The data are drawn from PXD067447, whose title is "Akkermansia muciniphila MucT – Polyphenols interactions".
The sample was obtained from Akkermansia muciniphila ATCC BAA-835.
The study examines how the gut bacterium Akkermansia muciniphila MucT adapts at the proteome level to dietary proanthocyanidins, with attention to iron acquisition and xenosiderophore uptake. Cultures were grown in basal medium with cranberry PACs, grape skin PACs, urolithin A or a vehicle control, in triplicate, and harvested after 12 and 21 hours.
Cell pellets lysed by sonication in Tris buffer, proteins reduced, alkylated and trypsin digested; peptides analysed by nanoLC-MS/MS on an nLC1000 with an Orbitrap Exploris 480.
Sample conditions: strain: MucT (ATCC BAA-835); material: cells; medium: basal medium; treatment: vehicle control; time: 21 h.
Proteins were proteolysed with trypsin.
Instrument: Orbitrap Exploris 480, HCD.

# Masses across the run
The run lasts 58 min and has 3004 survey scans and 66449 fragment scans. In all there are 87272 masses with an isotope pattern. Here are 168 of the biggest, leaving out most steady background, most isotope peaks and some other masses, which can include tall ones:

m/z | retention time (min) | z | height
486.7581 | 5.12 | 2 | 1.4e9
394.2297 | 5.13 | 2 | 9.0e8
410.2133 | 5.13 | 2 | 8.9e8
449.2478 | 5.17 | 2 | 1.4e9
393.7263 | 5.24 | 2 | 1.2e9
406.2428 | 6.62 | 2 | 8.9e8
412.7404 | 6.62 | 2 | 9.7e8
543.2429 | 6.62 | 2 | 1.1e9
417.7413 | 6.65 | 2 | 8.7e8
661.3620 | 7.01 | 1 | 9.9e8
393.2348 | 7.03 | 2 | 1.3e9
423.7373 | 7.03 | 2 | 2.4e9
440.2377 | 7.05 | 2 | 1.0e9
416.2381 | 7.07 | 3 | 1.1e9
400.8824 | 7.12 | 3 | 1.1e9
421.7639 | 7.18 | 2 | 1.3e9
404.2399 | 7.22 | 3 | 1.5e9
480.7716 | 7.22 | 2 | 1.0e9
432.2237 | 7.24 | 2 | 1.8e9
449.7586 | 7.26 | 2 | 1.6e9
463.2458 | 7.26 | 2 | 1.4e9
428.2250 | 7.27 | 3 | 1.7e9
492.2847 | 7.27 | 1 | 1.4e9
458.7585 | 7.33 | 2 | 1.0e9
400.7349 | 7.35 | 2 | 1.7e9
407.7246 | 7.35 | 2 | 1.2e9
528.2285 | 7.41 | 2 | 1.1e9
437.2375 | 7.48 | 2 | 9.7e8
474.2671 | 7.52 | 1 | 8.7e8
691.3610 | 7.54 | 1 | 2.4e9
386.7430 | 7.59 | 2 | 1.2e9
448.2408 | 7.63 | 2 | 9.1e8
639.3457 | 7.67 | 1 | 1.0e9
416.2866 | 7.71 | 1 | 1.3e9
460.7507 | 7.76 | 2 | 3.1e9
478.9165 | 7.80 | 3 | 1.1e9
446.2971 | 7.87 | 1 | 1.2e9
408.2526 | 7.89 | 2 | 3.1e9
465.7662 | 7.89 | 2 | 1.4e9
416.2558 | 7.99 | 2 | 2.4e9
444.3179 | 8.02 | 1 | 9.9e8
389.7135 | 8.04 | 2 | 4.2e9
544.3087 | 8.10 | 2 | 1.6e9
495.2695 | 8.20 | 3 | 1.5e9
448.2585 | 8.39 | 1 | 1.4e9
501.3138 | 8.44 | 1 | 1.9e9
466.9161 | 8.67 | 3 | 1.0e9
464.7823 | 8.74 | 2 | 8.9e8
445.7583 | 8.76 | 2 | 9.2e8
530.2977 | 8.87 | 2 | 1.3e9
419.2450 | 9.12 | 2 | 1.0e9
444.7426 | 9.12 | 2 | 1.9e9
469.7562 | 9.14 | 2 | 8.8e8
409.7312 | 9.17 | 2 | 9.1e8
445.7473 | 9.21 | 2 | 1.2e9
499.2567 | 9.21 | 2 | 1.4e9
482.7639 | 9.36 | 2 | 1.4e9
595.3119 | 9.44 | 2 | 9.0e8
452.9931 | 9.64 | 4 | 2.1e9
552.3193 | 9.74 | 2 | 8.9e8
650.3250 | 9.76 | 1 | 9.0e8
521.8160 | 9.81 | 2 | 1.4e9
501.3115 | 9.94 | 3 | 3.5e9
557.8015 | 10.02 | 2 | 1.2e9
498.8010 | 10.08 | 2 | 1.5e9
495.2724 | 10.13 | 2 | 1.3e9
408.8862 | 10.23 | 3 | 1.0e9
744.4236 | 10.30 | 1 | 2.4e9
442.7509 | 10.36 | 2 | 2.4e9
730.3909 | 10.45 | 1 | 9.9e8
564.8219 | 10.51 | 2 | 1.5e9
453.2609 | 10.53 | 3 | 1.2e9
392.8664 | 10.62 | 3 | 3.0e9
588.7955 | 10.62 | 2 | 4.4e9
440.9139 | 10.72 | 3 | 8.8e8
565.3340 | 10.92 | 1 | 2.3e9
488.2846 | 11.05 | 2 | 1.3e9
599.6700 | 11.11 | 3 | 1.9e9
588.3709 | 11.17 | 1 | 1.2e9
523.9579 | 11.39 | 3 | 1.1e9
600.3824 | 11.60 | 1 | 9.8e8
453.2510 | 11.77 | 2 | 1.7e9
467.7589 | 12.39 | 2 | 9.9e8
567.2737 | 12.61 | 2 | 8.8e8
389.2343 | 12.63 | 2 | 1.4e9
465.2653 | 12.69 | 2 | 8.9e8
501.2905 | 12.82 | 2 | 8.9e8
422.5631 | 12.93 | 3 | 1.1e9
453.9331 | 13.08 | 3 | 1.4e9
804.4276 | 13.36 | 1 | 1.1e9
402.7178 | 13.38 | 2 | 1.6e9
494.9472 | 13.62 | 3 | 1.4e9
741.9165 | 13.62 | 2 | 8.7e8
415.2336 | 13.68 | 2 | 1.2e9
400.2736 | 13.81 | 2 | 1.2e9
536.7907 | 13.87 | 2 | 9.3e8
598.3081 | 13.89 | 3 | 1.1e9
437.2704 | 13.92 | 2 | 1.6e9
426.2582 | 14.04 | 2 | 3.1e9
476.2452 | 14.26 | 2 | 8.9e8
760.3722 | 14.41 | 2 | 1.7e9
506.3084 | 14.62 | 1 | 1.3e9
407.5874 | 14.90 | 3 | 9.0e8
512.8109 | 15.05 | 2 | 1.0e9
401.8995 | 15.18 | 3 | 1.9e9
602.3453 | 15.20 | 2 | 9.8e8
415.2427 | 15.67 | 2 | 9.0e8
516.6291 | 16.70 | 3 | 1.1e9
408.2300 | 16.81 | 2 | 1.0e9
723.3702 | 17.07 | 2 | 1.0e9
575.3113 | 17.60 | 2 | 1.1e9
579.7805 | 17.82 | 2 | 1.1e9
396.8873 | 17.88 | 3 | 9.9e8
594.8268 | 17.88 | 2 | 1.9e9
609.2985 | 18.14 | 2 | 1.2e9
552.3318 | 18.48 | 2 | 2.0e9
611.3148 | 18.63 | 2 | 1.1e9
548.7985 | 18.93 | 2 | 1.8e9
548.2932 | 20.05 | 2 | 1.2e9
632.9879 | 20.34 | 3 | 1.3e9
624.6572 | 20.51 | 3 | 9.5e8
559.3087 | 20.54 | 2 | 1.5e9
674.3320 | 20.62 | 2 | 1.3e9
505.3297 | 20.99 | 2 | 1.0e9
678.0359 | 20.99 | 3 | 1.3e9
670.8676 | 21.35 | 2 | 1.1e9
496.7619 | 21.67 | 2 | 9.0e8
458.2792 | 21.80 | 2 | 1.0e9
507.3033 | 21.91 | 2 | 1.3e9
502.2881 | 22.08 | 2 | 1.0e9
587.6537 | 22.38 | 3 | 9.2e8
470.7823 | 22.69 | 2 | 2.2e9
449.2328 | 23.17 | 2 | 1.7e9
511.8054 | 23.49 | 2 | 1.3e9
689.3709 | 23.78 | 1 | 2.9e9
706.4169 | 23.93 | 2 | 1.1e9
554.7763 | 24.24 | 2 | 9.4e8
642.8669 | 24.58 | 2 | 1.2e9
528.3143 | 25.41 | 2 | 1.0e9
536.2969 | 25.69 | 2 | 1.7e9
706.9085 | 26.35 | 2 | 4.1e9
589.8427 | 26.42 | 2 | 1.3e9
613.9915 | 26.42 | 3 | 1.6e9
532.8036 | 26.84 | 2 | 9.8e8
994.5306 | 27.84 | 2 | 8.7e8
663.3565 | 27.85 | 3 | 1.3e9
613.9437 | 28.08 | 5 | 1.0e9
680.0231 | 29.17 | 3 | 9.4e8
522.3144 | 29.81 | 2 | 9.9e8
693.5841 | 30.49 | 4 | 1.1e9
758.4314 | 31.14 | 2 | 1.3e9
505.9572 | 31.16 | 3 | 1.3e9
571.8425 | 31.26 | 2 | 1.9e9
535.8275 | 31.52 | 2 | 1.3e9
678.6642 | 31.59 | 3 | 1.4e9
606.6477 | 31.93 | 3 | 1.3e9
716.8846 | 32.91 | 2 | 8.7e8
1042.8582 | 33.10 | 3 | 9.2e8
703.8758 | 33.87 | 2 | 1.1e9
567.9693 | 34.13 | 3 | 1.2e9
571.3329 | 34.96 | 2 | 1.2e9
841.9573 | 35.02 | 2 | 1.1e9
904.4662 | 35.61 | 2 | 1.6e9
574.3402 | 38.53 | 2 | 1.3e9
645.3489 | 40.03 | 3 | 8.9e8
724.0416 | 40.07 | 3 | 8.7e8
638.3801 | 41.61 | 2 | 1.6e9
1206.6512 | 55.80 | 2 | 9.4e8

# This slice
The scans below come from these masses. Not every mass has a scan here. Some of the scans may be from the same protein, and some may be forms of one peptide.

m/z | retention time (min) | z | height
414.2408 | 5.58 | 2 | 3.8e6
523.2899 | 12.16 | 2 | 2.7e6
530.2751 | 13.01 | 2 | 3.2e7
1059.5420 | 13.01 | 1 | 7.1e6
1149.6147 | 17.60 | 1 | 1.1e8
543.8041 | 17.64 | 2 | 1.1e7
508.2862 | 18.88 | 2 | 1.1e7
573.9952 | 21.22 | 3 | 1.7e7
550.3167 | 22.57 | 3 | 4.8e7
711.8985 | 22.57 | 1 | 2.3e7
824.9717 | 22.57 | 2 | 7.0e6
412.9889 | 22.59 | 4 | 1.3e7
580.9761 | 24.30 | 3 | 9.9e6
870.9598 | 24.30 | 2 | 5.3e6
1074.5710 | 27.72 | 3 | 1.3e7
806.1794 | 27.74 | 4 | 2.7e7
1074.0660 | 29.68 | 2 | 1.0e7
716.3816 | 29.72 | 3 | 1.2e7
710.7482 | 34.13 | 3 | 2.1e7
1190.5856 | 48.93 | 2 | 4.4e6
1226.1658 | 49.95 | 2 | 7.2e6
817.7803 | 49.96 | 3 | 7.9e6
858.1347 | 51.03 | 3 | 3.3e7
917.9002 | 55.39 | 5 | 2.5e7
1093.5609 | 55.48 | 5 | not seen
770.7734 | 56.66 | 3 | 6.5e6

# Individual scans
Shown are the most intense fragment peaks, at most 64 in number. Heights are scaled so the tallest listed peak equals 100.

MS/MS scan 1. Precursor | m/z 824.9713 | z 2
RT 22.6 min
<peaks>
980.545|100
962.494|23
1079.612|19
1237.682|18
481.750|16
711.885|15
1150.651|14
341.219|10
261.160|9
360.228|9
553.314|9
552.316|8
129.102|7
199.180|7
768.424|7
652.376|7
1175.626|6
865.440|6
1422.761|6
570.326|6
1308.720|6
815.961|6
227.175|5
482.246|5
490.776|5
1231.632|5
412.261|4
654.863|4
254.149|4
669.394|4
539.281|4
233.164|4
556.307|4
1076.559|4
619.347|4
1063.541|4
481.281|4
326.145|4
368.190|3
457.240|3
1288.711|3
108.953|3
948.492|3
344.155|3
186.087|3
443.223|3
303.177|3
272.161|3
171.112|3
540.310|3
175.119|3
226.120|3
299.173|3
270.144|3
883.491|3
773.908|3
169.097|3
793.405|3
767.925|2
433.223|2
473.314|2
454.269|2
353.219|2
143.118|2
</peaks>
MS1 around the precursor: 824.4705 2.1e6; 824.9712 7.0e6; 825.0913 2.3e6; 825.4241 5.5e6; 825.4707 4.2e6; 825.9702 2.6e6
Best candidate: LLNASAVPCKVHLGAR
Certainty: high, 99%
Runners-up: none in contention
Source protein: Tubulin/FtsZ GTPase (Amuc_0152, B2ULV2)
Marked peaks: 175.119 (y1), 186.087 (NA internal), 199.180 (a2), 227.175 (b2), 299.173 (LNA internal), 303.177 (y3), 341.219 (b3), 344.155 (NASA internal), 481.281 (b5-18), 490.776 (y9^2), 540.310 (y10^2), 552.316 (b6-18), 570.326 (b6), 619.347 (y12^2), 654.863 (y13^2), 669.394 (b7), 711.885 (y14^2), 768.424 (y15^2), 815.961 (parent-18^2), 883.491 (y8), 980.545 (y9), 1079.612 (y10), 1150.651 (y11), 1237.682 (y12), 1308.720 (y13), 1422.761 (y14)
Further peaks fit a co-eluting peptide: AVTVTGQAAQTVDPATPPTGQAYTK (3+), giving 171.112 (b2), 272.161 (b3), 865.440 (y8), 962.494 (y9), 1063.541 (y10), 1231.632 (y12)

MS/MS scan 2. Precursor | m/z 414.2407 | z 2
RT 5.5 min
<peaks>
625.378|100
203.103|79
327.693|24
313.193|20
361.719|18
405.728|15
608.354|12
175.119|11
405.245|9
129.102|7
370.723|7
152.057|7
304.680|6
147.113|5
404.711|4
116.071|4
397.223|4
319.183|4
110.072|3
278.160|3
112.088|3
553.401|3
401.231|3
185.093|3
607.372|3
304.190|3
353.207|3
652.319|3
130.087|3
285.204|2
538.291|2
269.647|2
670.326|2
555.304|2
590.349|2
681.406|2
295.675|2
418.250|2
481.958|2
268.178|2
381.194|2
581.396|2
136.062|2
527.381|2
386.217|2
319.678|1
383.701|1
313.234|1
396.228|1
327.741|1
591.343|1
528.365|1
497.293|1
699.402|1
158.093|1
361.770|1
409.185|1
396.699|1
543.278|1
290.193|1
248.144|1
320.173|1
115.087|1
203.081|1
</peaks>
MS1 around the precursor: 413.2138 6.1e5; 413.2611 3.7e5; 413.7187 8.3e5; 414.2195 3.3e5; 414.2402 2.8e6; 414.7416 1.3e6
Best candidate: KRKPDPS
Certainty: medium, 65%
Runners-up: none in contention
Source protein: Tubulin/FtsZ GTPase (Amuc_0152, B2ULV2), if the peptide is right
Marked peaks: 112.088 (imm. R-17), 185.093 (y2-18), 203.103 (y2), 268.178 (b2-17), 285.204 (b2), 304.190 (b5-18^2), 304.680 (b5-17^2), 313.193 (b5^2), 353.207 (b6-17^2), 361.719 (b6^2), 405.728 (parent-17^2), 543.278 (y5), 607.372 (b5-18), 608.354 (b5-17), 625.378 (b5)

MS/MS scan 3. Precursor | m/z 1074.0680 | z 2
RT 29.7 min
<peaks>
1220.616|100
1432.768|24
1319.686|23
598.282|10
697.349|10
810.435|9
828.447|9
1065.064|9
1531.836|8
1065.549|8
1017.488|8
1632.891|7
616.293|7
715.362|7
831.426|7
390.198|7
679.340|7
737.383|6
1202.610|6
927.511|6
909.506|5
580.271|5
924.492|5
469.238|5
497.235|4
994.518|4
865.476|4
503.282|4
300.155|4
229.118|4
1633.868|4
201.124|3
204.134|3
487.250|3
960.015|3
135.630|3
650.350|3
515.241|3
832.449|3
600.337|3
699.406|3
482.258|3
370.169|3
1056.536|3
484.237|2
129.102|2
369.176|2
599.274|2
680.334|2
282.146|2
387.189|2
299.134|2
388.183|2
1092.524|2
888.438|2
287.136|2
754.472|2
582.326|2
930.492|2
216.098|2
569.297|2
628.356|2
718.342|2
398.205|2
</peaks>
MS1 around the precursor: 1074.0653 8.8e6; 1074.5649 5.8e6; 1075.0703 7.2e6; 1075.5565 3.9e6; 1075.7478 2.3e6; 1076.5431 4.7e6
Best candidate: EVASQTVLVPEEKSFLGEGK
Certainty: high, 99%
Runners-up: none in contention
Source protein: Tubulin/FtsZ GTPase (Amuc_0152, B2ULV2)
Marked peaks: 129.102 (y1-18), 201.124 (a2), 204.134 (y2), 216.098 (SQ internal), 229.118 (b2), 282.146 (b3-18), 287.136 (ASQ internal), 300.155 (b3), 369.176 (b4-18), 387.189 (b4), 388.183 (ASQT internal), 390.198 (y4), 484.237 (PEEK internal), 487.250 (a5), 497.235 (b5-18), 503.282 (y5), 515.241 (b5), 598.282 (b6-18), 616.293 (b6), 650.350 (y6), 697.349 (b7-18), 715.362 (b7), 718.342 (PEEKSF internal), 737.383 (y7), 810.435 (b8-18), 828.447 (b8), 865.476 (y8), 909.506 (b9-18), 924.492 (y17^2), 927.511 (b9), 960.015 (y18^2), 994.518 (y9), 1065.064 (parent-18^2), 1065.549 (parent-17^2), 1202.610 (y11-18), 1220.616 (y11), 1319.686 (y12), 1432.768 (y13), 1531.836 (y14), 1632.891 (y15)

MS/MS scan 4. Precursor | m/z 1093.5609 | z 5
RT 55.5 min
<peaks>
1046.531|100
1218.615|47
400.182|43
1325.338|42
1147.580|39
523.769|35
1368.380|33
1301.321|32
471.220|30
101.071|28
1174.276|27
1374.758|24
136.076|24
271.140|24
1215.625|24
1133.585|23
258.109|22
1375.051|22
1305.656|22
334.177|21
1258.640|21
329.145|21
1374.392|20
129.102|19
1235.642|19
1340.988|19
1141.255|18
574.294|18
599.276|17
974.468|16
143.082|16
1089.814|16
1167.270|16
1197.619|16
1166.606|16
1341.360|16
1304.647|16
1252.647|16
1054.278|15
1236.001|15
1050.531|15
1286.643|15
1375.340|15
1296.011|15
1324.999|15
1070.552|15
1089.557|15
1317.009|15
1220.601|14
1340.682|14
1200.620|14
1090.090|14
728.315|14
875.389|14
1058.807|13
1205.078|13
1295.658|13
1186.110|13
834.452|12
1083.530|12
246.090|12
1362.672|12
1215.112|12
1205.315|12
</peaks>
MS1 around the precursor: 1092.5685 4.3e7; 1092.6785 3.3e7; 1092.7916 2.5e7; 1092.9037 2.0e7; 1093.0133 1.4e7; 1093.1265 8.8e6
Best candidate: no confident match

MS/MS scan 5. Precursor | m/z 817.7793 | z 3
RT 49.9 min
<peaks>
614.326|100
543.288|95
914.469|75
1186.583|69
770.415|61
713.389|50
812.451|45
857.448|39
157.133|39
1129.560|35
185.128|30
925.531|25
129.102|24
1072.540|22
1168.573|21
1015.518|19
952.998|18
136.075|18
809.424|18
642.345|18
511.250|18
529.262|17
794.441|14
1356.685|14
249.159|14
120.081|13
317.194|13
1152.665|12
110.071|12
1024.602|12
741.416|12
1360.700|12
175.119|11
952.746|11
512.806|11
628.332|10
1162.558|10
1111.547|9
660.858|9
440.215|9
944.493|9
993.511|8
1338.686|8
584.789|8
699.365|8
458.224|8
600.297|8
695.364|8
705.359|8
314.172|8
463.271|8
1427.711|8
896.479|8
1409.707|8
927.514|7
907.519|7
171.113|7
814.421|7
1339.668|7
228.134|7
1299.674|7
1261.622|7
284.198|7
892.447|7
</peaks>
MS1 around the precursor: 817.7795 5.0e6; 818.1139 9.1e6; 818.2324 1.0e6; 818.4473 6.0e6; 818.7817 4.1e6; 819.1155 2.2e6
Best candidate: ALEGSALAVLVAGLGGGTGSGVAPEAAR
Certainty: high, 99%
Runners-up: none in contention
Source protein: Tubulin/FtsZ GTPase (Amuc_0152, B2ULV2)
Marked peaks: 157.133 (a2), 171.113 (AV internal), 175.119 (y1), 185.128 (b2), 228.134 (VAG internal), 284.198 (LAV internal), 314.172 (b3), 317.194 (y3), 440.215 (b5-18), 458.224 (b5), 511.250 (b6-18), 529.262 (b6), 543.288 (y5), 584.789 (y14-18^2), 614.326 (y6), 642.345 (b7), 705.359 (y17-18^2), 713.389 (b8), 770.415 (y8), 794.441 (b9-18), 812.451 (b9), 857.448 (y9), 907.519 (b10-18), 914.469 (y10), 925.531 (b10), 1015.518 (y11), 1024.602 (b11), 1072.540 (y12), 1111.547 (y13-18), 1129.560 (y13), 1152.665 (b13), 1168.573 (y14-18), 1186.583 (y14), 1299.674 (y15), 1338.686 (y16-18), 1339.668 (y16-17), 1356.685 (y16), 1409.707 (y17-18)

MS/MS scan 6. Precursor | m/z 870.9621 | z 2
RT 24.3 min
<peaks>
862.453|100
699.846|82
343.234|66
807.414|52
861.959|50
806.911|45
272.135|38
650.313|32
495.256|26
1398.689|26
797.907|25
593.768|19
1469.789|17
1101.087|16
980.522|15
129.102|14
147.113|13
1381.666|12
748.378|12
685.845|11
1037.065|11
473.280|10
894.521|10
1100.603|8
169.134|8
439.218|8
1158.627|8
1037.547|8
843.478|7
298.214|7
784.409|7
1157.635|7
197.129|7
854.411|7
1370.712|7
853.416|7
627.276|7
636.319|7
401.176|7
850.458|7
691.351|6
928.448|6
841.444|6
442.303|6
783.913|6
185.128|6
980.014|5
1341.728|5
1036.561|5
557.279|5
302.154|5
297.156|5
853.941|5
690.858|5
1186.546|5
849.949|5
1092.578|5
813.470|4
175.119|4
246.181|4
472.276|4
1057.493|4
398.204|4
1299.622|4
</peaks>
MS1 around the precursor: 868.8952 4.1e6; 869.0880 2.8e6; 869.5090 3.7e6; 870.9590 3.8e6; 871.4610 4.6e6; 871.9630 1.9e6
Best candidate: RDERELEEELVPVK
Certainty: high, 99%
Runners-up: none in contention
Source protein: Tubulin/FtsZ GTPase (Amuc_0152, B2ULV2)
Marked peaks: 129.102 (y1-18), 147.113 (y1), 169.134 (VP-28 internal), 197.129 (VP internal), 246.181 (y2), 272.135 (b2), 343.234 (y3), 401.176 (b3), 442.303 (y4), 557.279 (b4), 593.768 (b9^2), 650.313 (b10^2), 699.846 (b11^2), 748.378 (b12^2), 783.913 (y13-18^2), 784.409 (y13-18^2+i), 797.907 (b13^2), 813.470 (y7), 861.959 (parent-18^2), 862.453 (parent-17^2), 928.448 (b7), 1057.493 (b8), 1186.546 (b9), 1299.622 (b10), 1381.666 (b11-17), 1398.689 (b11), 1469.789 (y12)

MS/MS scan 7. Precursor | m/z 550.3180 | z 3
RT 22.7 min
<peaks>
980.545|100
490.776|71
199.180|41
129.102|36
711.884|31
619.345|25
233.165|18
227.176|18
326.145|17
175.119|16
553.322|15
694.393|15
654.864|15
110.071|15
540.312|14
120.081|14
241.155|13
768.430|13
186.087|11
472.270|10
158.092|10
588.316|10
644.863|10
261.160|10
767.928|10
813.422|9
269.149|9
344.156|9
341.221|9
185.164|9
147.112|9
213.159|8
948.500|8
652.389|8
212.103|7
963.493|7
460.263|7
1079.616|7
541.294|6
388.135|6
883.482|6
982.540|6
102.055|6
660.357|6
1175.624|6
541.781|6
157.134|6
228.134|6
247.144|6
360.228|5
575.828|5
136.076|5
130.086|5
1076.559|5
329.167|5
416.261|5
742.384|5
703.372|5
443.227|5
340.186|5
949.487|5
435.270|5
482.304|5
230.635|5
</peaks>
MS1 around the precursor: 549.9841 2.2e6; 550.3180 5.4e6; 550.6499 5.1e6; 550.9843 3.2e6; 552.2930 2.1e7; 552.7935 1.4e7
Same neutral mass as scan 1, at another charge and at about the same time. Shared peaks include that scan's y9, y9^2, y10, y10^2, y12^2, y13^2, y14^2 and y15^2.
Best candidate: LLNASAVPCKVHLGAR
Certainty: high, 99%
Runners-up: none in contention
Source protein: Tubulin/FtsZ GTPase (Amuc_0152, B2ULV2)
Marked peaks: 110.071 (imm. H), 158.092 (y1-17), 175.119 (y1), 186.087 (NA internal), 199.180 (a2), 227.176 (b2), 228.134 (LN internal), 341.221 (b3), 344.156 (NASA internal), 416.261 (y4), 490.776 (y9^2), 540.312 (y10^2), 553.322 (y5), 575.828 (y11^2), 619.345 (y12^2), 652.389 (y6), 654.864 (y13^2), 703.372 (y14-17^2), 711.884 (y14^2), 768.430 (y15^2), 883.482 (y8), 980.545 (y9), 1079.616 (y10)

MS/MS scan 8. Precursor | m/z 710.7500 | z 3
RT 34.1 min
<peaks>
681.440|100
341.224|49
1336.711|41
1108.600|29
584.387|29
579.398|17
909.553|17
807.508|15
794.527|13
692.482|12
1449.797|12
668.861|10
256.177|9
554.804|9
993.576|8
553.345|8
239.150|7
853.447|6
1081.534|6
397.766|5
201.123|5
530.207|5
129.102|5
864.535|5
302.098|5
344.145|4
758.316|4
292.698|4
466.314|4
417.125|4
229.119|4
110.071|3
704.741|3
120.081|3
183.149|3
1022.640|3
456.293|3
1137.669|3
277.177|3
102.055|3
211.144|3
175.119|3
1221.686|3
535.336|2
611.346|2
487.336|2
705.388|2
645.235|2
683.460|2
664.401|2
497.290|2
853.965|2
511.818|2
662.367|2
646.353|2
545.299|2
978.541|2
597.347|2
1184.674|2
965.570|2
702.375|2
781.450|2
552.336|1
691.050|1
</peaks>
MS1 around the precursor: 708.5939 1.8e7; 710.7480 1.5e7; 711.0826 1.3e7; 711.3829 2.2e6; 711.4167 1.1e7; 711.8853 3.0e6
Best candidate: VRPLILDGEDLDLPPALRK
Certainty: high, 99%
Runners-up: none in contention
Source protein: Tubulin/FtsZ GTPase (Amuc_0152, B2ULV2)
Marked peaks: 102.055 (imm. E), 120.081 (b2-17^2), 129.102 (y1-18), 183.149 (PL-28 internal), 201.123 (LD-28 internal), 211.144 (PL internal), 229.119 (LD internal), 239.150 (b2-17), 256.177 (b2), 292.698 (y5^2), 302.098 (DGE internal), 341.224 (y6^2), 344.145 (DLD internal), 397.766 (y7^2), 417.125 (DGED internal), 466.314 (b4), 487.336 (y4), 497.290 (b9^2), 511.818 (y9^2), 535.336 (PPALR internal), 552.336 (PLILD internal), 554.804 (b10^2), 579.398 (b5), 584.387 (y5), 611.346 (b11^2), 662.367 (y12^2), 668.861 (b12^2), 681.440 (y6), 692.482 (b6), 704.741 (parent-18^3), 794.527 (y7), 807.508 (b7), 864.535 (b8), 909.553 (y8), 993.576 (b9), 1022.640 (y9), 1108.600 (b10), 1137.669 (y10), 1221.686 (b11), 1336.711 (b12), 1449.797 (b13)

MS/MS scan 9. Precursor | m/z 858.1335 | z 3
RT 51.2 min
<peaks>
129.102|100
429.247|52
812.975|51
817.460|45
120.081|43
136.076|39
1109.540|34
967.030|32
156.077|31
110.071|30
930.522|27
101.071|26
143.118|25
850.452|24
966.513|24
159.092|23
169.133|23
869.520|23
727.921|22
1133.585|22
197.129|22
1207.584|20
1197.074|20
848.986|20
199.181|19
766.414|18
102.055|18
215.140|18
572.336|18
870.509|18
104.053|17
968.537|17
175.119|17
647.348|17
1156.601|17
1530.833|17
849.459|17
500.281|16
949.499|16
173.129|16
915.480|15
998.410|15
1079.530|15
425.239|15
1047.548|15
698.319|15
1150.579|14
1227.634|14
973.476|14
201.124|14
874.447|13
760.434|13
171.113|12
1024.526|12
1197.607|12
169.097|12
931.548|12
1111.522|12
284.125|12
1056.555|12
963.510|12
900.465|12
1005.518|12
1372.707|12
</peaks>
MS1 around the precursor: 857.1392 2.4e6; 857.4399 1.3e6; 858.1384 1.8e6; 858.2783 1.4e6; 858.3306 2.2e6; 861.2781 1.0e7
Best candidate: unknown
Some peaks fit a peptide that may have been co-isolated: KTTLQPGEIWDVSSVLGIFAPGQK (3+), giving 429.247 (y4), 500.281 (y5), 647.348 (y6), 760.434 (y7), 817.460 (y8), 968.537 (b9)

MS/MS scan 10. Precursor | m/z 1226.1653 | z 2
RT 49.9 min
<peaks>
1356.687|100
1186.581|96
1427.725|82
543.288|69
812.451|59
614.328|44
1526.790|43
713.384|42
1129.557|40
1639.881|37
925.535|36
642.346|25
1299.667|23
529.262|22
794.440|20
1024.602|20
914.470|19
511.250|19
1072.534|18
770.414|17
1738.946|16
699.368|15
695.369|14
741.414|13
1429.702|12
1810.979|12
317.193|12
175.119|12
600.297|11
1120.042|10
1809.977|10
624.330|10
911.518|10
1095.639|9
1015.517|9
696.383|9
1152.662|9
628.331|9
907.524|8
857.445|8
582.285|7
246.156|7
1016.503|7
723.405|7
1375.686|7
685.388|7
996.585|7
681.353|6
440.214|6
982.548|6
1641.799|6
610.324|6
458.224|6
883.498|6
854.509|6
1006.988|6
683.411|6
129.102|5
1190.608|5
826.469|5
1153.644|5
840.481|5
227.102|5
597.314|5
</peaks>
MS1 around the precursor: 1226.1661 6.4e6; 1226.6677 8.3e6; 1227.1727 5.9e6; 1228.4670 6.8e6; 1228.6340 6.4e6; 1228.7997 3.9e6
Same neutral mass as scan 5, at another charge and at about the same time. Recurring here: that scan's y9, y10, y11, y12, y13, y14, y15 and y16.
Best candidate: ALEGSALAVLVAGLGGGTGSGVAPEAAR
Certainty: high, 99%
Runners-up: none in contention
Source protein: Tubulin/FtsZ GTPase (Amuc_0152, B2ULV2)
Marked peaks: 175.119 (y1), 227.102 (PE internal), 246.156 (y2), 317.193 (y3), 440.214 (b5-18), 458.224 (b5), 511.250 (b6-18), 529.262 (b6), 543.288 (y5), 614.328 (y6), 624.330 (b7-18), 642.346 (b7), 685.388 (a8), 695.369 (b8-18), 713.384 (b8), 770.414 (y8), 794.440 (b9-18), 812.451 (b9), 857.445 (y9), 907.524 (b10-18), 914.470 (y10), 925.535 (b10), 1015.517 (y11), 1024.602 (b11), 1072.534 (y12), 1095.639 (b12), 1129.557 (y13), 1152.662 (b13), 1186.581 (y14), 1299.667 (y15), 1356.687 (y16), 1427.725 (y17), 1526.790 (y18), 1639.881 (y19), 1738.946 (b21), 1809.977 (y21), 1810.979 (y21+i)

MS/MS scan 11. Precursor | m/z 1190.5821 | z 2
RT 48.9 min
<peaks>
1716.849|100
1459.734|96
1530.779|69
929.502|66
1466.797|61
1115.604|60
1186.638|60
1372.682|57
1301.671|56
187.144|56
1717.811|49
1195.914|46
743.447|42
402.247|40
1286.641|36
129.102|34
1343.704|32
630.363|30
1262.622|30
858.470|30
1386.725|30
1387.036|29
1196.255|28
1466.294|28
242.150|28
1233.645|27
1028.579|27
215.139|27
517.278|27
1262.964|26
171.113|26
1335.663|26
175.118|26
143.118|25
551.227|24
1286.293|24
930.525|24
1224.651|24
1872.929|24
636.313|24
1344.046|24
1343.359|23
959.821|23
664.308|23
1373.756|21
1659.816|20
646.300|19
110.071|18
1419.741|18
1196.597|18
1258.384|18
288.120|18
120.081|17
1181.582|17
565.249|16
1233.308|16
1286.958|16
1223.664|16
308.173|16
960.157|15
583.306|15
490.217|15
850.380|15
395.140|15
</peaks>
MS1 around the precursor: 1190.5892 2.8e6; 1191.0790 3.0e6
Best candidate: GICSFGVGEASADASVADILDQVR
Certainty: high, 99%
Runners-up: none in contention
Source protein: Tubulin/FtsZ GTPase (Amuc_0152, B2ULV2)
Marked peaks: 120.081 (imm. F), 143.118 (a2), 171.113 (b2), 175.118 (y1), 288.120 (EAS internal), 395.140 (CSFG internal), 402.247 (y3), 490.217 (b5-18), 517.278 (y4), 565.249 (b6), 630.363 (y5), 646.300 (b7-18), 664.308 (b7), 743.447 (y6), 850.380 (b9), 858.470 (y7), 929.502 (y8), 1028.579 (y9), 1115.604 (y10), 1181.582 (parent-18^2), 1186.638 (y11), 1301.671 (y12), 1372.682 (y13), 1459.734 (y14), 1530.779 (y15), 1659.816 (y16), 1716.849 (y17), 1872.929 (y19)

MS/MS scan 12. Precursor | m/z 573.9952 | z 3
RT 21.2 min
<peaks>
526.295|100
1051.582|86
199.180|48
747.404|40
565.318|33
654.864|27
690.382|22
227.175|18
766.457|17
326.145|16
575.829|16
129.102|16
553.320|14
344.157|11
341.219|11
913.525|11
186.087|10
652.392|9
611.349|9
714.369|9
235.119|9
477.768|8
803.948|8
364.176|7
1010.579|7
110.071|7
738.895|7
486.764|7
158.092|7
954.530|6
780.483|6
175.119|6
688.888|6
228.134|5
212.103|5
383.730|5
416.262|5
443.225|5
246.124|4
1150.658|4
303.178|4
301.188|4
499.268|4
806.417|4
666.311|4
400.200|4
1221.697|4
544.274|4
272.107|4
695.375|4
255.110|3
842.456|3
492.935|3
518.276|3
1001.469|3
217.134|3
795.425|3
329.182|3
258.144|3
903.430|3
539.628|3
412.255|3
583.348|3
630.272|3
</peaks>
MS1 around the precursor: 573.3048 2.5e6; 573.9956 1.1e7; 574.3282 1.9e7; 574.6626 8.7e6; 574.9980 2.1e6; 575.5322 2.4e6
Relative to scan 7, the neutral mass is about 71.03 Da heavier. Shared peaks include that scan's b2, b3, y1, y4, y5 and y6. Shifted by that mass, divided by the ion's charge: that scan's y8 to 954.530, y9 to 1051.582, y9^2 to 526.295, y10 to 1150.658, y10^2 to 575.829.
Best candidate: LLNASAVPC(pam)KVHLGAR
Certainty: fairly high, 90%
Runners-up: none in contention
Source protein: Tubulin/FtsZ GTPase (Amuc_0152, B2ULV2)
Marked peaks: 110.071 (imm. H), 158.092 (y1-17), 175.119 (y1), 186.087 (NA internal), 199.180 (a2), 227.175 (b2), 228.134 (LN internal), 258.144 (SAV internal), 272.107 (PC(pam) internal), 303.178 (y3), 329.182 (ASAV internal), 341.219 (b3), 344.157 (NASA internal), 400.200 (PC(pam)K internal), 412.255 (b4), 416.262 (y4), 477.768 (y8^2), 499.268 (VPC(pam)K internal), 526.295 (y9^2), 553.320 (y5), 575.829 (y10^2), 611.349 (y11^2), 652.392 (y6), 654.864 (y12^2), 690.382 (y13^2), 738.895 (y14-17^2), 747.404 (y14^2), 780.483 (y7), 795.425 (y15-17^2), 803.948 (y15^2), 954.530 (y8), 1051.582 (y9), 1150.658 (y10), 1221.697 (y11)

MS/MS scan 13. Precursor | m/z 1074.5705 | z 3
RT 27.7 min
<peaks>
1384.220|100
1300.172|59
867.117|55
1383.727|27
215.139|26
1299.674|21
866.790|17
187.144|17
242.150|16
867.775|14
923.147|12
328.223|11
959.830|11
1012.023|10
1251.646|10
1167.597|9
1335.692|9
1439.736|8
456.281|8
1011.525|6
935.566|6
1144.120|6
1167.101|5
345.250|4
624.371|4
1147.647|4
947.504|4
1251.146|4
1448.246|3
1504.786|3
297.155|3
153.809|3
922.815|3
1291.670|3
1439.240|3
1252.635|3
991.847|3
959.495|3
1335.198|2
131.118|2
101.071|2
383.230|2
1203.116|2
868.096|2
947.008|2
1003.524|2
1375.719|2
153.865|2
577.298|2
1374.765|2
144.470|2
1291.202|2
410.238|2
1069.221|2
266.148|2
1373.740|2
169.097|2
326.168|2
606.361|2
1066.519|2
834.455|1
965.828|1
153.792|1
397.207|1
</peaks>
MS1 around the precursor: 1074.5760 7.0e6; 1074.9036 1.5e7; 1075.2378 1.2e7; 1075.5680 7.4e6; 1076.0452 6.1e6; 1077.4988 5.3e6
Best candidate: TIIQPAPPAPVDEPERHPEPDLSAPVPVPR
Certainty: fairly high, 90%
Runners-up: none in contention
Source protein: Tubulin/FtsZ GTPase (Amuc_0152, B2ULV2)
Marked peaks: 101.071 (imm. Q), 187.144 (a2), 215.139 (b2), 266.148 (PAP internal), 297.155 (QPA internal), 326.168 (PDL internal), 328.223 (b3), 410.238 (IQPA internal), 456.281 (b4), 577.298 (PPAPVD internal), 606.361 (b6-18), 624.371 (b6), 935.566 (y9), 947.008 (y17^2), 947.504 (y17^2+i), 1011.525 (y18^2), 1012.023 (y18^2+i), 1147.647 (y11), 1167.101 (y21^2), 1167.597 (y21^2+i), 1251.146 (y23^2), 1251.646 (y23^2+i), 1299.674 (y24^2), 1300.172 (y24^2+i), 1335.198 (y25^2), 1373.740 (y13), 1383.727 (y26^2), 1439.240 (y27-17^2), 1439.736 (y27-17^2+i)

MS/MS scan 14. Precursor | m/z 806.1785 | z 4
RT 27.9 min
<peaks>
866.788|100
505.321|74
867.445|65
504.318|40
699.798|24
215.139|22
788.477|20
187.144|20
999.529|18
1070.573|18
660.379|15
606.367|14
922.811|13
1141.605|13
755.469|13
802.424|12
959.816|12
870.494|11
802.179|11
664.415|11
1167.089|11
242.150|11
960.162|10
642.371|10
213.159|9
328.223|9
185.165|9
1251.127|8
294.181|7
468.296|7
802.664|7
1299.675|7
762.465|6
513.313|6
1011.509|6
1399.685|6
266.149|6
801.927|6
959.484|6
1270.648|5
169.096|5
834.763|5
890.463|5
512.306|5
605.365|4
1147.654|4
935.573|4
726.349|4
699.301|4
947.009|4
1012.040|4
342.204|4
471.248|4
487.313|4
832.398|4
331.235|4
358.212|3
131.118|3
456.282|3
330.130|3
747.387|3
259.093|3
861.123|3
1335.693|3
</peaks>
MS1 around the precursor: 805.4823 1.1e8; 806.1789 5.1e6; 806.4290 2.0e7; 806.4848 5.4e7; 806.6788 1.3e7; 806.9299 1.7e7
The same neutral mass as scan 13, at another charge and at about the same time. The peaks in common include that scan's b4, y9, y11, y17^2, y18^2, y21^2, y23^2 and y24^2.
Best candidate: TIIQPAPPAPVDEPERHPEPDLSAPVPVPR
Certainty: fairly high, 90%
Runners-up: none in contention
Source protein: Tubulin/FtsZ GTPase (Amuc_0152, B2ULV2)
Marked peaks: 187.144 (a2), 215.139 (b2), 266.149 (PAP internal), 294.181 (PVP internal), 328.223 (b3), 456.282 (b4), 468.296 (y4), 606.367 (b6-18), 664.415 (y6), 747.387 (y14-17^2), 801.927 (parent-17^4), 802.179 (parent-17^4+i), 802.424 (parent-17^4+2i), 866.788 (y24^3), 890.463 (y25^3), 922.811 (y26^3), 935.573 (y9), 947.009 (y17^2), 1011.509 (y18^2), 1147.654 (y11), 1167.089 (y21^2), 1251.127 (y23^2), 1270.648 (b24-18^2), 1299.675 (y24^2)

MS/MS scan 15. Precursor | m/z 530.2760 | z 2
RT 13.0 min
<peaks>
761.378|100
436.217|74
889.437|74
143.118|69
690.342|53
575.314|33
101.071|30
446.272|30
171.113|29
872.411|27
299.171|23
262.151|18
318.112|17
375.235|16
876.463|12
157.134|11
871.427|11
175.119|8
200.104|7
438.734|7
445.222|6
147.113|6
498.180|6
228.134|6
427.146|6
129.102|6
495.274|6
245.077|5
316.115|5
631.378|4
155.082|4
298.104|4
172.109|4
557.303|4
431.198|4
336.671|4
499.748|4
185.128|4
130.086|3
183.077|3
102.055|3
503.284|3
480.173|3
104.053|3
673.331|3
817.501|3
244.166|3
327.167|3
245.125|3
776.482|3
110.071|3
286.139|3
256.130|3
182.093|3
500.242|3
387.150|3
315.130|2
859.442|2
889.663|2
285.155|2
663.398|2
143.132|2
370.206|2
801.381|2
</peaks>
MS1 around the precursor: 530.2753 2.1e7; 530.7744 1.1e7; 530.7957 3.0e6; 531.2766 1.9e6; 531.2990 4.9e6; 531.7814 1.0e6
Best candidate: AVQADEALSR
Certainty: high, 99%
Runners-up: none in contention
Source protein: Tubulin/FtsZ GTPase (Amuc_0152, B2ULV2)
Marked peaks: 101.071 (imm. Q), 102.055 (imm. E), 143.118 (a2), 157.134 (AL-28 internal), 171.113 (b2), 172.109 (QA-28 internal), 175.119 (y1), 185.128 (AL internal), 200.104 (QA internal), 228.134 (VQ internal), 245.077 (DE internal), 245.125 (y2-17), 262.151 (y2), 298.104 (ADE-18 internal), 299.171 (b3), 315.130 (QAD internal), 316.115 (ADE internal), 336.671 (y6-18^2), 370.206 (b4), 375.235 (y3), 387.150 (ADEA internal), 436.217 (y8-18^2), 445.222 (y8^2), 446.272 (y4), 557.303 (y5-18), 575.314 (y5), 690.342 (y6), 761.378 (y7), 871.427 (y8-18), 872.411 (y8-17), 889.437 (y8)

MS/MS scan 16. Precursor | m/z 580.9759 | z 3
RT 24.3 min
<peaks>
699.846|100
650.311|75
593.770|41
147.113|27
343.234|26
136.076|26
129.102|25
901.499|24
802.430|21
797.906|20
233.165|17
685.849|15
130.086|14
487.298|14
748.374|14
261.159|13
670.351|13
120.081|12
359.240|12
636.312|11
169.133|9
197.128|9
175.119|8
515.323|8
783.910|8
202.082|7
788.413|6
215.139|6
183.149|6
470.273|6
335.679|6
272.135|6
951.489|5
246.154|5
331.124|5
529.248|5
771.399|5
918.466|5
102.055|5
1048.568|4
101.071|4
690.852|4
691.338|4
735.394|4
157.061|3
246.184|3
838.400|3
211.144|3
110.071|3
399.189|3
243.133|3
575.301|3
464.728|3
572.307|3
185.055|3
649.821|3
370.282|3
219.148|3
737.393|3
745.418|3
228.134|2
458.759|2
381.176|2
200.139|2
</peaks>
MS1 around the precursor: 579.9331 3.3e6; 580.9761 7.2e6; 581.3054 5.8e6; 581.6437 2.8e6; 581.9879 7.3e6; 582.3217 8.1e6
Same neutral mass as scan 6, in a different charge state and at about the same time. Shared peaks include that scan's b9^2, b10^2, b11^2, b12^2, b13^2, y1, y2 and y3.
Best candidate: RDERELEEELVPVK
Certainty: high, 99%
Runners-up: none in contention
Source protein: Tubulin/FtsZ GTPase (Amuc_0152, B2ULV2)
Marked peaks: 102.055 (imm. E), 129.102 (y1-18), 130.086 (y1-17), 147.113 (y1), 169.133 (VP-28 internal), 197.128 (VP internal), 215.139 (EL-28 internal), 243.133 (EL internal), 246.184 (y2), 272.135 (b2), 343.234 (y3), 464.728 (b7^2), 529.248 (b8^2), 575.301 (parent-17^3), 593.770 (b9^2), 650.311 (b10^2), 691.338 (b11-17^2), 699.846 (b11^2), 735.394 (y12^2), 748.374 (b12^2), 783.910 (y13-18^2), 797.906 (b13^2)
Further peaks fit a co-eluting peptide: SNEINLQEFKMHEKDSGSSSYQIAR (5+), giving 175.119 (y1), 202.082 (b2), 246.154 (y2), 331.124 (b3), 359.240 (y3), 487.298 (y4), 737.393 (y6)

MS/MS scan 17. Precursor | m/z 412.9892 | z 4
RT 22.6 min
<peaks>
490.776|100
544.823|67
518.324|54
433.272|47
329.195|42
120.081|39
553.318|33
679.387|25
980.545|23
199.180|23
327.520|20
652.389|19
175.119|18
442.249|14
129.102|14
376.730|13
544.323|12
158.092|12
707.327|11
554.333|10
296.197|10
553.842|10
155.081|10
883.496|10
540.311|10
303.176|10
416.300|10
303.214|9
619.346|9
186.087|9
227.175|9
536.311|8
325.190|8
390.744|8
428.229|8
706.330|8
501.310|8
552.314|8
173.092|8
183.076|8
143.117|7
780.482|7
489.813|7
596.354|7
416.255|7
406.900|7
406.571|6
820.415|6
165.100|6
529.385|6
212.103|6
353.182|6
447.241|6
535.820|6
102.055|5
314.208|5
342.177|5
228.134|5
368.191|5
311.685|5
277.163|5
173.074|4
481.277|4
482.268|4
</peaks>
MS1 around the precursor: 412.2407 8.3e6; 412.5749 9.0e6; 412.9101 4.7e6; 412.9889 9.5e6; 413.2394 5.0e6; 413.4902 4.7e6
The same neutral mass as scan 1, at another charge and at about the same time. Recurring here: scan 1's b2, y1, y3, y8, y9, y9^2, y10^2 and y12^2.
Best candidate: LLNASAVPCKVHLGAR
Certainty: high, 99%
Runners-up: none in contention
Source protein: Tubulin/FtsZ GTPase (Amuc_0152, B2ULV2)
Marked peaks: 158.092 (y1-17), 175.119 (y1), 199.180 (a2), 227.175 (b2), 277.163 (y5^2), 303.176 (y3), 327.520 (y9^3), 390.744 (y7^2), 416.255 (y4), 428.229 (VPCK internal), 442.249 (y8^2), 481.277 (b5-18), 490.776 (y9^2), 540.311 (y10^2), 552.314 (b6-18), 553.318 (y5), 619.346 (y12^2), 652.389 (y6), 780.482 (y7), 883.496 (y8), 980.545 (y9)

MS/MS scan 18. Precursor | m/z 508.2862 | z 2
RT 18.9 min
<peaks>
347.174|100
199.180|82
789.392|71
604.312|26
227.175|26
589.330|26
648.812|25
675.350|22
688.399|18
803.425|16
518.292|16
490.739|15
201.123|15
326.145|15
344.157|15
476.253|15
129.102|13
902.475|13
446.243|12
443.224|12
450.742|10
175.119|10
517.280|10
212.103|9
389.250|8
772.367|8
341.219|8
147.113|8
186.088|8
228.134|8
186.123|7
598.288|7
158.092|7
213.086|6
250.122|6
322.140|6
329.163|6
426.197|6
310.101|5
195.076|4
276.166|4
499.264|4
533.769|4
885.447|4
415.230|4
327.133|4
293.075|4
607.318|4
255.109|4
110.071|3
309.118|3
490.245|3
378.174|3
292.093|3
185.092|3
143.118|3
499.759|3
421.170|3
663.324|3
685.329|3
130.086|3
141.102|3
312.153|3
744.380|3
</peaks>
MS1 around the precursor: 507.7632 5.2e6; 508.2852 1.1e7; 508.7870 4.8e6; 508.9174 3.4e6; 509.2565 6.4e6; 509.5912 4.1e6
Compared with scan 17, the neutral mass is about 633.37 Da lighter. Recurring here: that scan's b2. Shifted by that mass: that scan's y7 to 147.113 (y1 here), y8 to 250.122 (y2 here), y9 to 347.174 (y3 here).
Best candidate: LLNASAVPCK
Certainty: high, 99%
Runners-up: none in contention
Source protein: Tubulin/FtsZ GTPase (Amuc_0152, B2ULV2)
Marked peaks: 129.102 (y1-18), 130.086 (y1-17), 147.113 (y1), 158.092 (NA-28 internal), 186.088 (NA internal), 199.180 (a2), 227.175 (b2), 228.134 (LN internal), 250.122 (y2), 329.163 (y3-18), 341.219 (b3), 344.157 (NASA internal), 347.174 (y3), 443.224 (y9-17^2), 446.243 (y4), 517.280 (y5), 604.312 (y6), 675.350 (y7), 772.367 (y8-17), 789.392 (y8), 885.447 (y9-17), 902.475 (y9)
Further peaks fit a co-eluting peptide: NPDVAELTR (2+), giving 175.119 (y1), 212.103 (b2), 276.166 (y2), 327.133 (b3), 389.250 (y3), 426.197 (b4), 518.292 (y4), 589.330 (y5), 688.399 (y6), 803.425 (y7)

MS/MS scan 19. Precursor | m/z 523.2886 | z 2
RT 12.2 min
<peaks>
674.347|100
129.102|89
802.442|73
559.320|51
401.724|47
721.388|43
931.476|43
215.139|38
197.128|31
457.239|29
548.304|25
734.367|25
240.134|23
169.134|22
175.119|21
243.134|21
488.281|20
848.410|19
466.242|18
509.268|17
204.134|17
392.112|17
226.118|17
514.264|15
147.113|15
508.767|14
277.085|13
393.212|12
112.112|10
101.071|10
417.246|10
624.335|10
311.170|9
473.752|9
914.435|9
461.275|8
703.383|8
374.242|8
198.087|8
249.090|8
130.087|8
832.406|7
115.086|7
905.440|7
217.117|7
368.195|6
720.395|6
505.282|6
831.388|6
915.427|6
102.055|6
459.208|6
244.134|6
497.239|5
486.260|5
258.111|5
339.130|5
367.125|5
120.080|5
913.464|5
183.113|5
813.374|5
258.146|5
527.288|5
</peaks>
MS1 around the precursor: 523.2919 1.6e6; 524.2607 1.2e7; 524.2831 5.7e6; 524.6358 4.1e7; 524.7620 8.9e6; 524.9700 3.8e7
Best candidate: no reliable match

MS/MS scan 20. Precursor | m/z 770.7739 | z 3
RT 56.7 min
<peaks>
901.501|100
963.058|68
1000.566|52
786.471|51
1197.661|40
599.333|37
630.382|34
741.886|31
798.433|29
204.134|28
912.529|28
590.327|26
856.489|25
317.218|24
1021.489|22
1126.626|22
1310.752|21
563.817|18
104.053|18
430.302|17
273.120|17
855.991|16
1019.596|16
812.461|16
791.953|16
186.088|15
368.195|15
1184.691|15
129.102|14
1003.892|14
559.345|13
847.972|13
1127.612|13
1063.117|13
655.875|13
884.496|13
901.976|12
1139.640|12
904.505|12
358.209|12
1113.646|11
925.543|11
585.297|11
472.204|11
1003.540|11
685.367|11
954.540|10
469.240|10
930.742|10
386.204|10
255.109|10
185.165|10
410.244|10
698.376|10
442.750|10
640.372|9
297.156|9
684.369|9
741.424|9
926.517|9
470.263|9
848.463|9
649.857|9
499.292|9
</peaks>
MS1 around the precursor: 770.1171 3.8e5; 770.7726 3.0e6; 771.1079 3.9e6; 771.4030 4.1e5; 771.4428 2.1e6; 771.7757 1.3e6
Best candidate: GGASLTLQRLEALVDGVAEILGK
Certainty: high, 99%
Runners-up: none in contention
Source protein: Tubulin/FtsZ GTPase (Amuc_0152, B2ULV2)
Marked peaks: 129.102 (y1-18), 186.088 (b3), 204.134 (y2), 255.109 (b4-18), 273.120 (b4), 317.218 (y3), 358.209 (a5), 368.195 (b5-18), 386.204 (b5), 430.302 (y4), 442.750 (b9^2), 469.240 (b6-18), 499.292 (b10^2), 559.345 (y5), 563.817 (b11^2), 590.327 (b12-18^2), 599.333 (b12^2), 630.382 (y6), 655.875 (b13^2), 786.471 (y8), 791.953 (y15^2), 855.991 (y16^2), 856.489 (y16^2+i), 884.496 (b9), 901.501 (y9), 912.529 (y17^2), 954.540 (y18-17^2), 963.058 (y18^2), 1000.566 (y10), 1019.596 (y19^2), 1063.117 (y20^2), 1113.646 (y11), 1126.626 (b11), 1184.691 (y12), 1197.661 (b12), 1310.752 (b13)

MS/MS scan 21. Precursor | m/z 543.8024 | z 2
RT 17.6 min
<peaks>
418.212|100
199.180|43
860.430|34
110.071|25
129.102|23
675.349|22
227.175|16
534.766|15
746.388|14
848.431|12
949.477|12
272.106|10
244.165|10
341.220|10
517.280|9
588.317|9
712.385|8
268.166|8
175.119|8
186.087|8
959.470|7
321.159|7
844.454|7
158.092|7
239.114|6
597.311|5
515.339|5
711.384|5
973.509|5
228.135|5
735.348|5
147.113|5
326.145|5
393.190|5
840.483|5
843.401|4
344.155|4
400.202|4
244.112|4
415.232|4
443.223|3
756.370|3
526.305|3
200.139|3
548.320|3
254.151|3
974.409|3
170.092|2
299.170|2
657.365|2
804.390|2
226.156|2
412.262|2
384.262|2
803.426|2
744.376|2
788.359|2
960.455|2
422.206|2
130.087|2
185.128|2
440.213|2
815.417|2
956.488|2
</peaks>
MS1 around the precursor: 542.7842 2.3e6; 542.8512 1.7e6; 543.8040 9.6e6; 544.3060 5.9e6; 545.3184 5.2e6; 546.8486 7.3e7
Relative to scan 18, the neutral mass is about 71.03 Da heavier. Shared peaks include scan 18's b2, b3 and y1. Shifted by that mass: scan 18's y2 to 321.159, y3 to 418.212, y4 to 517.280, y5 to 588.317, y6 to 675.349.
Best candidate: LLNASAVPC(pam)K
Certainty: fairly high, 90%
Runners-up: none in contention
Source protein: Tubulin/FtsZ GTPase (Amuc_0152, B2ULV2)
Marked peaks: 129.102 (y1-18), 130.087 (y1-17), 147.113 (y1), 158.092 (NA-28 internal), 186.087 (NA internal), 199.180 (a2), 200.139 (LN-28 internal), 227.175 (b2), 228.135 (LN internal), 244.112 (PC(pam)-28 internal), 268.166 (AVP internal), 272.106 (PC(pam) internal), 299.170 (LNA internal), 321.159 (y2), 341.220 (b3), 344.155 (NASA internal), 400.202 (y3-18), 418.212 (y3), 422.206 (y8-17^2), 517.280 (y4), 588.317 (y5), 675.349 (y6), 746.388 (y7), 843.401 (y8-17), 860.430 (y8), 956.488 (y9-17), 973.509 (y9)

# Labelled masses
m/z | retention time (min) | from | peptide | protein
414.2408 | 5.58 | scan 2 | KRKPDPS (uncertain) | Tubulin/FtsZ GTPase (B2ULV2), if the peptide is right
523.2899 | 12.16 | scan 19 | unknown | -
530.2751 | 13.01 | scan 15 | AVQADEALSR | Tubulin/FtsZ GTPase (B2ULV2)
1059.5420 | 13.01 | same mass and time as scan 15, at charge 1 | AVQADEALSR | Tubulin/FtsZ GTPase (B2ULV2)
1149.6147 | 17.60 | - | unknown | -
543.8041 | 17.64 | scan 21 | LLNASAVPC(pam)K | Tubulin/FtsZ GTPase (B2ULV2)
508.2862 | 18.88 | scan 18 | LLNASAVPCK | Tubulin/FtsZ GTPase (B2ULV2)
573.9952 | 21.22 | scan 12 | LLNASAVPC(pam)KVHLGAR | Tubulin/FtsZ GTPase (B2ULV2)
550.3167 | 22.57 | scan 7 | LLNASAVPCKVHLGAR | Tubulin/FtsZ GTPase (B2ULV2)
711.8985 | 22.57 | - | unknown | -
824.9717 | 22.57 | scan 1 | LLNASAVPCKVHLGAR | Tubulin/FtsZ GTPase (B2ULV2)
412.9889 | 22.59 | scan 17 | LLNASAVPCKVHLGAR | Tubulin/FtsZ GTPase (B2ULV2)
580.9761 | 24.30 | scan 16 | RDERELEEELVPVK | Tubulin/FtsZ GTPase (B2ULV2)
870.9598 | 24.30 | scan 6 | RDERELEEELVPVK | Tubulin/FtsZ GTPase (B2ULV2)
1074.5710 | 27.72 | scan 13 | TIIQPAPPAPVDEPERHPEPDLSAPVPVPR | Tubulin/FtsZ GTPase (B2ULV2)
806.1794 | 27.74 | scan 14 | TIIQPAPPAPVDEPERHPEPDLSAPVPVPR | Tubulin/FtsZ GTPase (B2ULV2)
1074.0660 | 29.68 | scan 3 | EVASQTVLVPEEKSFLGEGK | Tubulin/FtsZ GTPase (B2ULV2)
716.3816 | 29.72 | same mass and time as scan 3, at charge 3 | EVASQTVLVPEEKSFLGEGK | Tubulin/FtsZ GTPase (B2ULV2)
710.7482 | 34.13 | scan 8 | VRPLILDGEDLDLPPALRK | Tubulin/FtsZ GTPase (B2ULV2)
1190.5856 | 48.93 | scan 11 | GICSFGVGEASADASVADILDQVR | Tubulin/FtsZ GTPase (B2ULV2)
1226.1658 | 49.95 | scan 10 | ALEGSALAVLVAGLGGGTGSGVAPEAAR | Tubulin/FtsZ GTPase (B2ULV2)
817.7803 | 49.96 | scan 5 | ALEGSALAVLVAGLGGGTGSGVAPEAAR | Tubulin/FtsZ GTPase (B2ULV2)
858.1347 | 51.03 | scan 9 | unknown | -
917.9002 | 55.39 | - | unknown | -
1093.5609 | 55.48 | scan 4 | unknown | -
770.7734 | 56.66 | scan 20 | GGASLTLQRLEALVDGVAEILGK | Tubulin/FtsZ GTPase (B2ULV2)

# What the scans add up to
- Scans 1, 3, 5, 6, 7, 8, 10, 11, 12, 13, 14, 15, 16, 17, 18, 20 and 21: 10 peptides of Tubulin/FtsZ GTPase (Amuc_0152, B2ULV2). These scans cover residues 51-66, 94-121, 146-155, 226-249, 271-293, 335-398 and 461-479 of its 485 residues. Scan 2 may belong here too.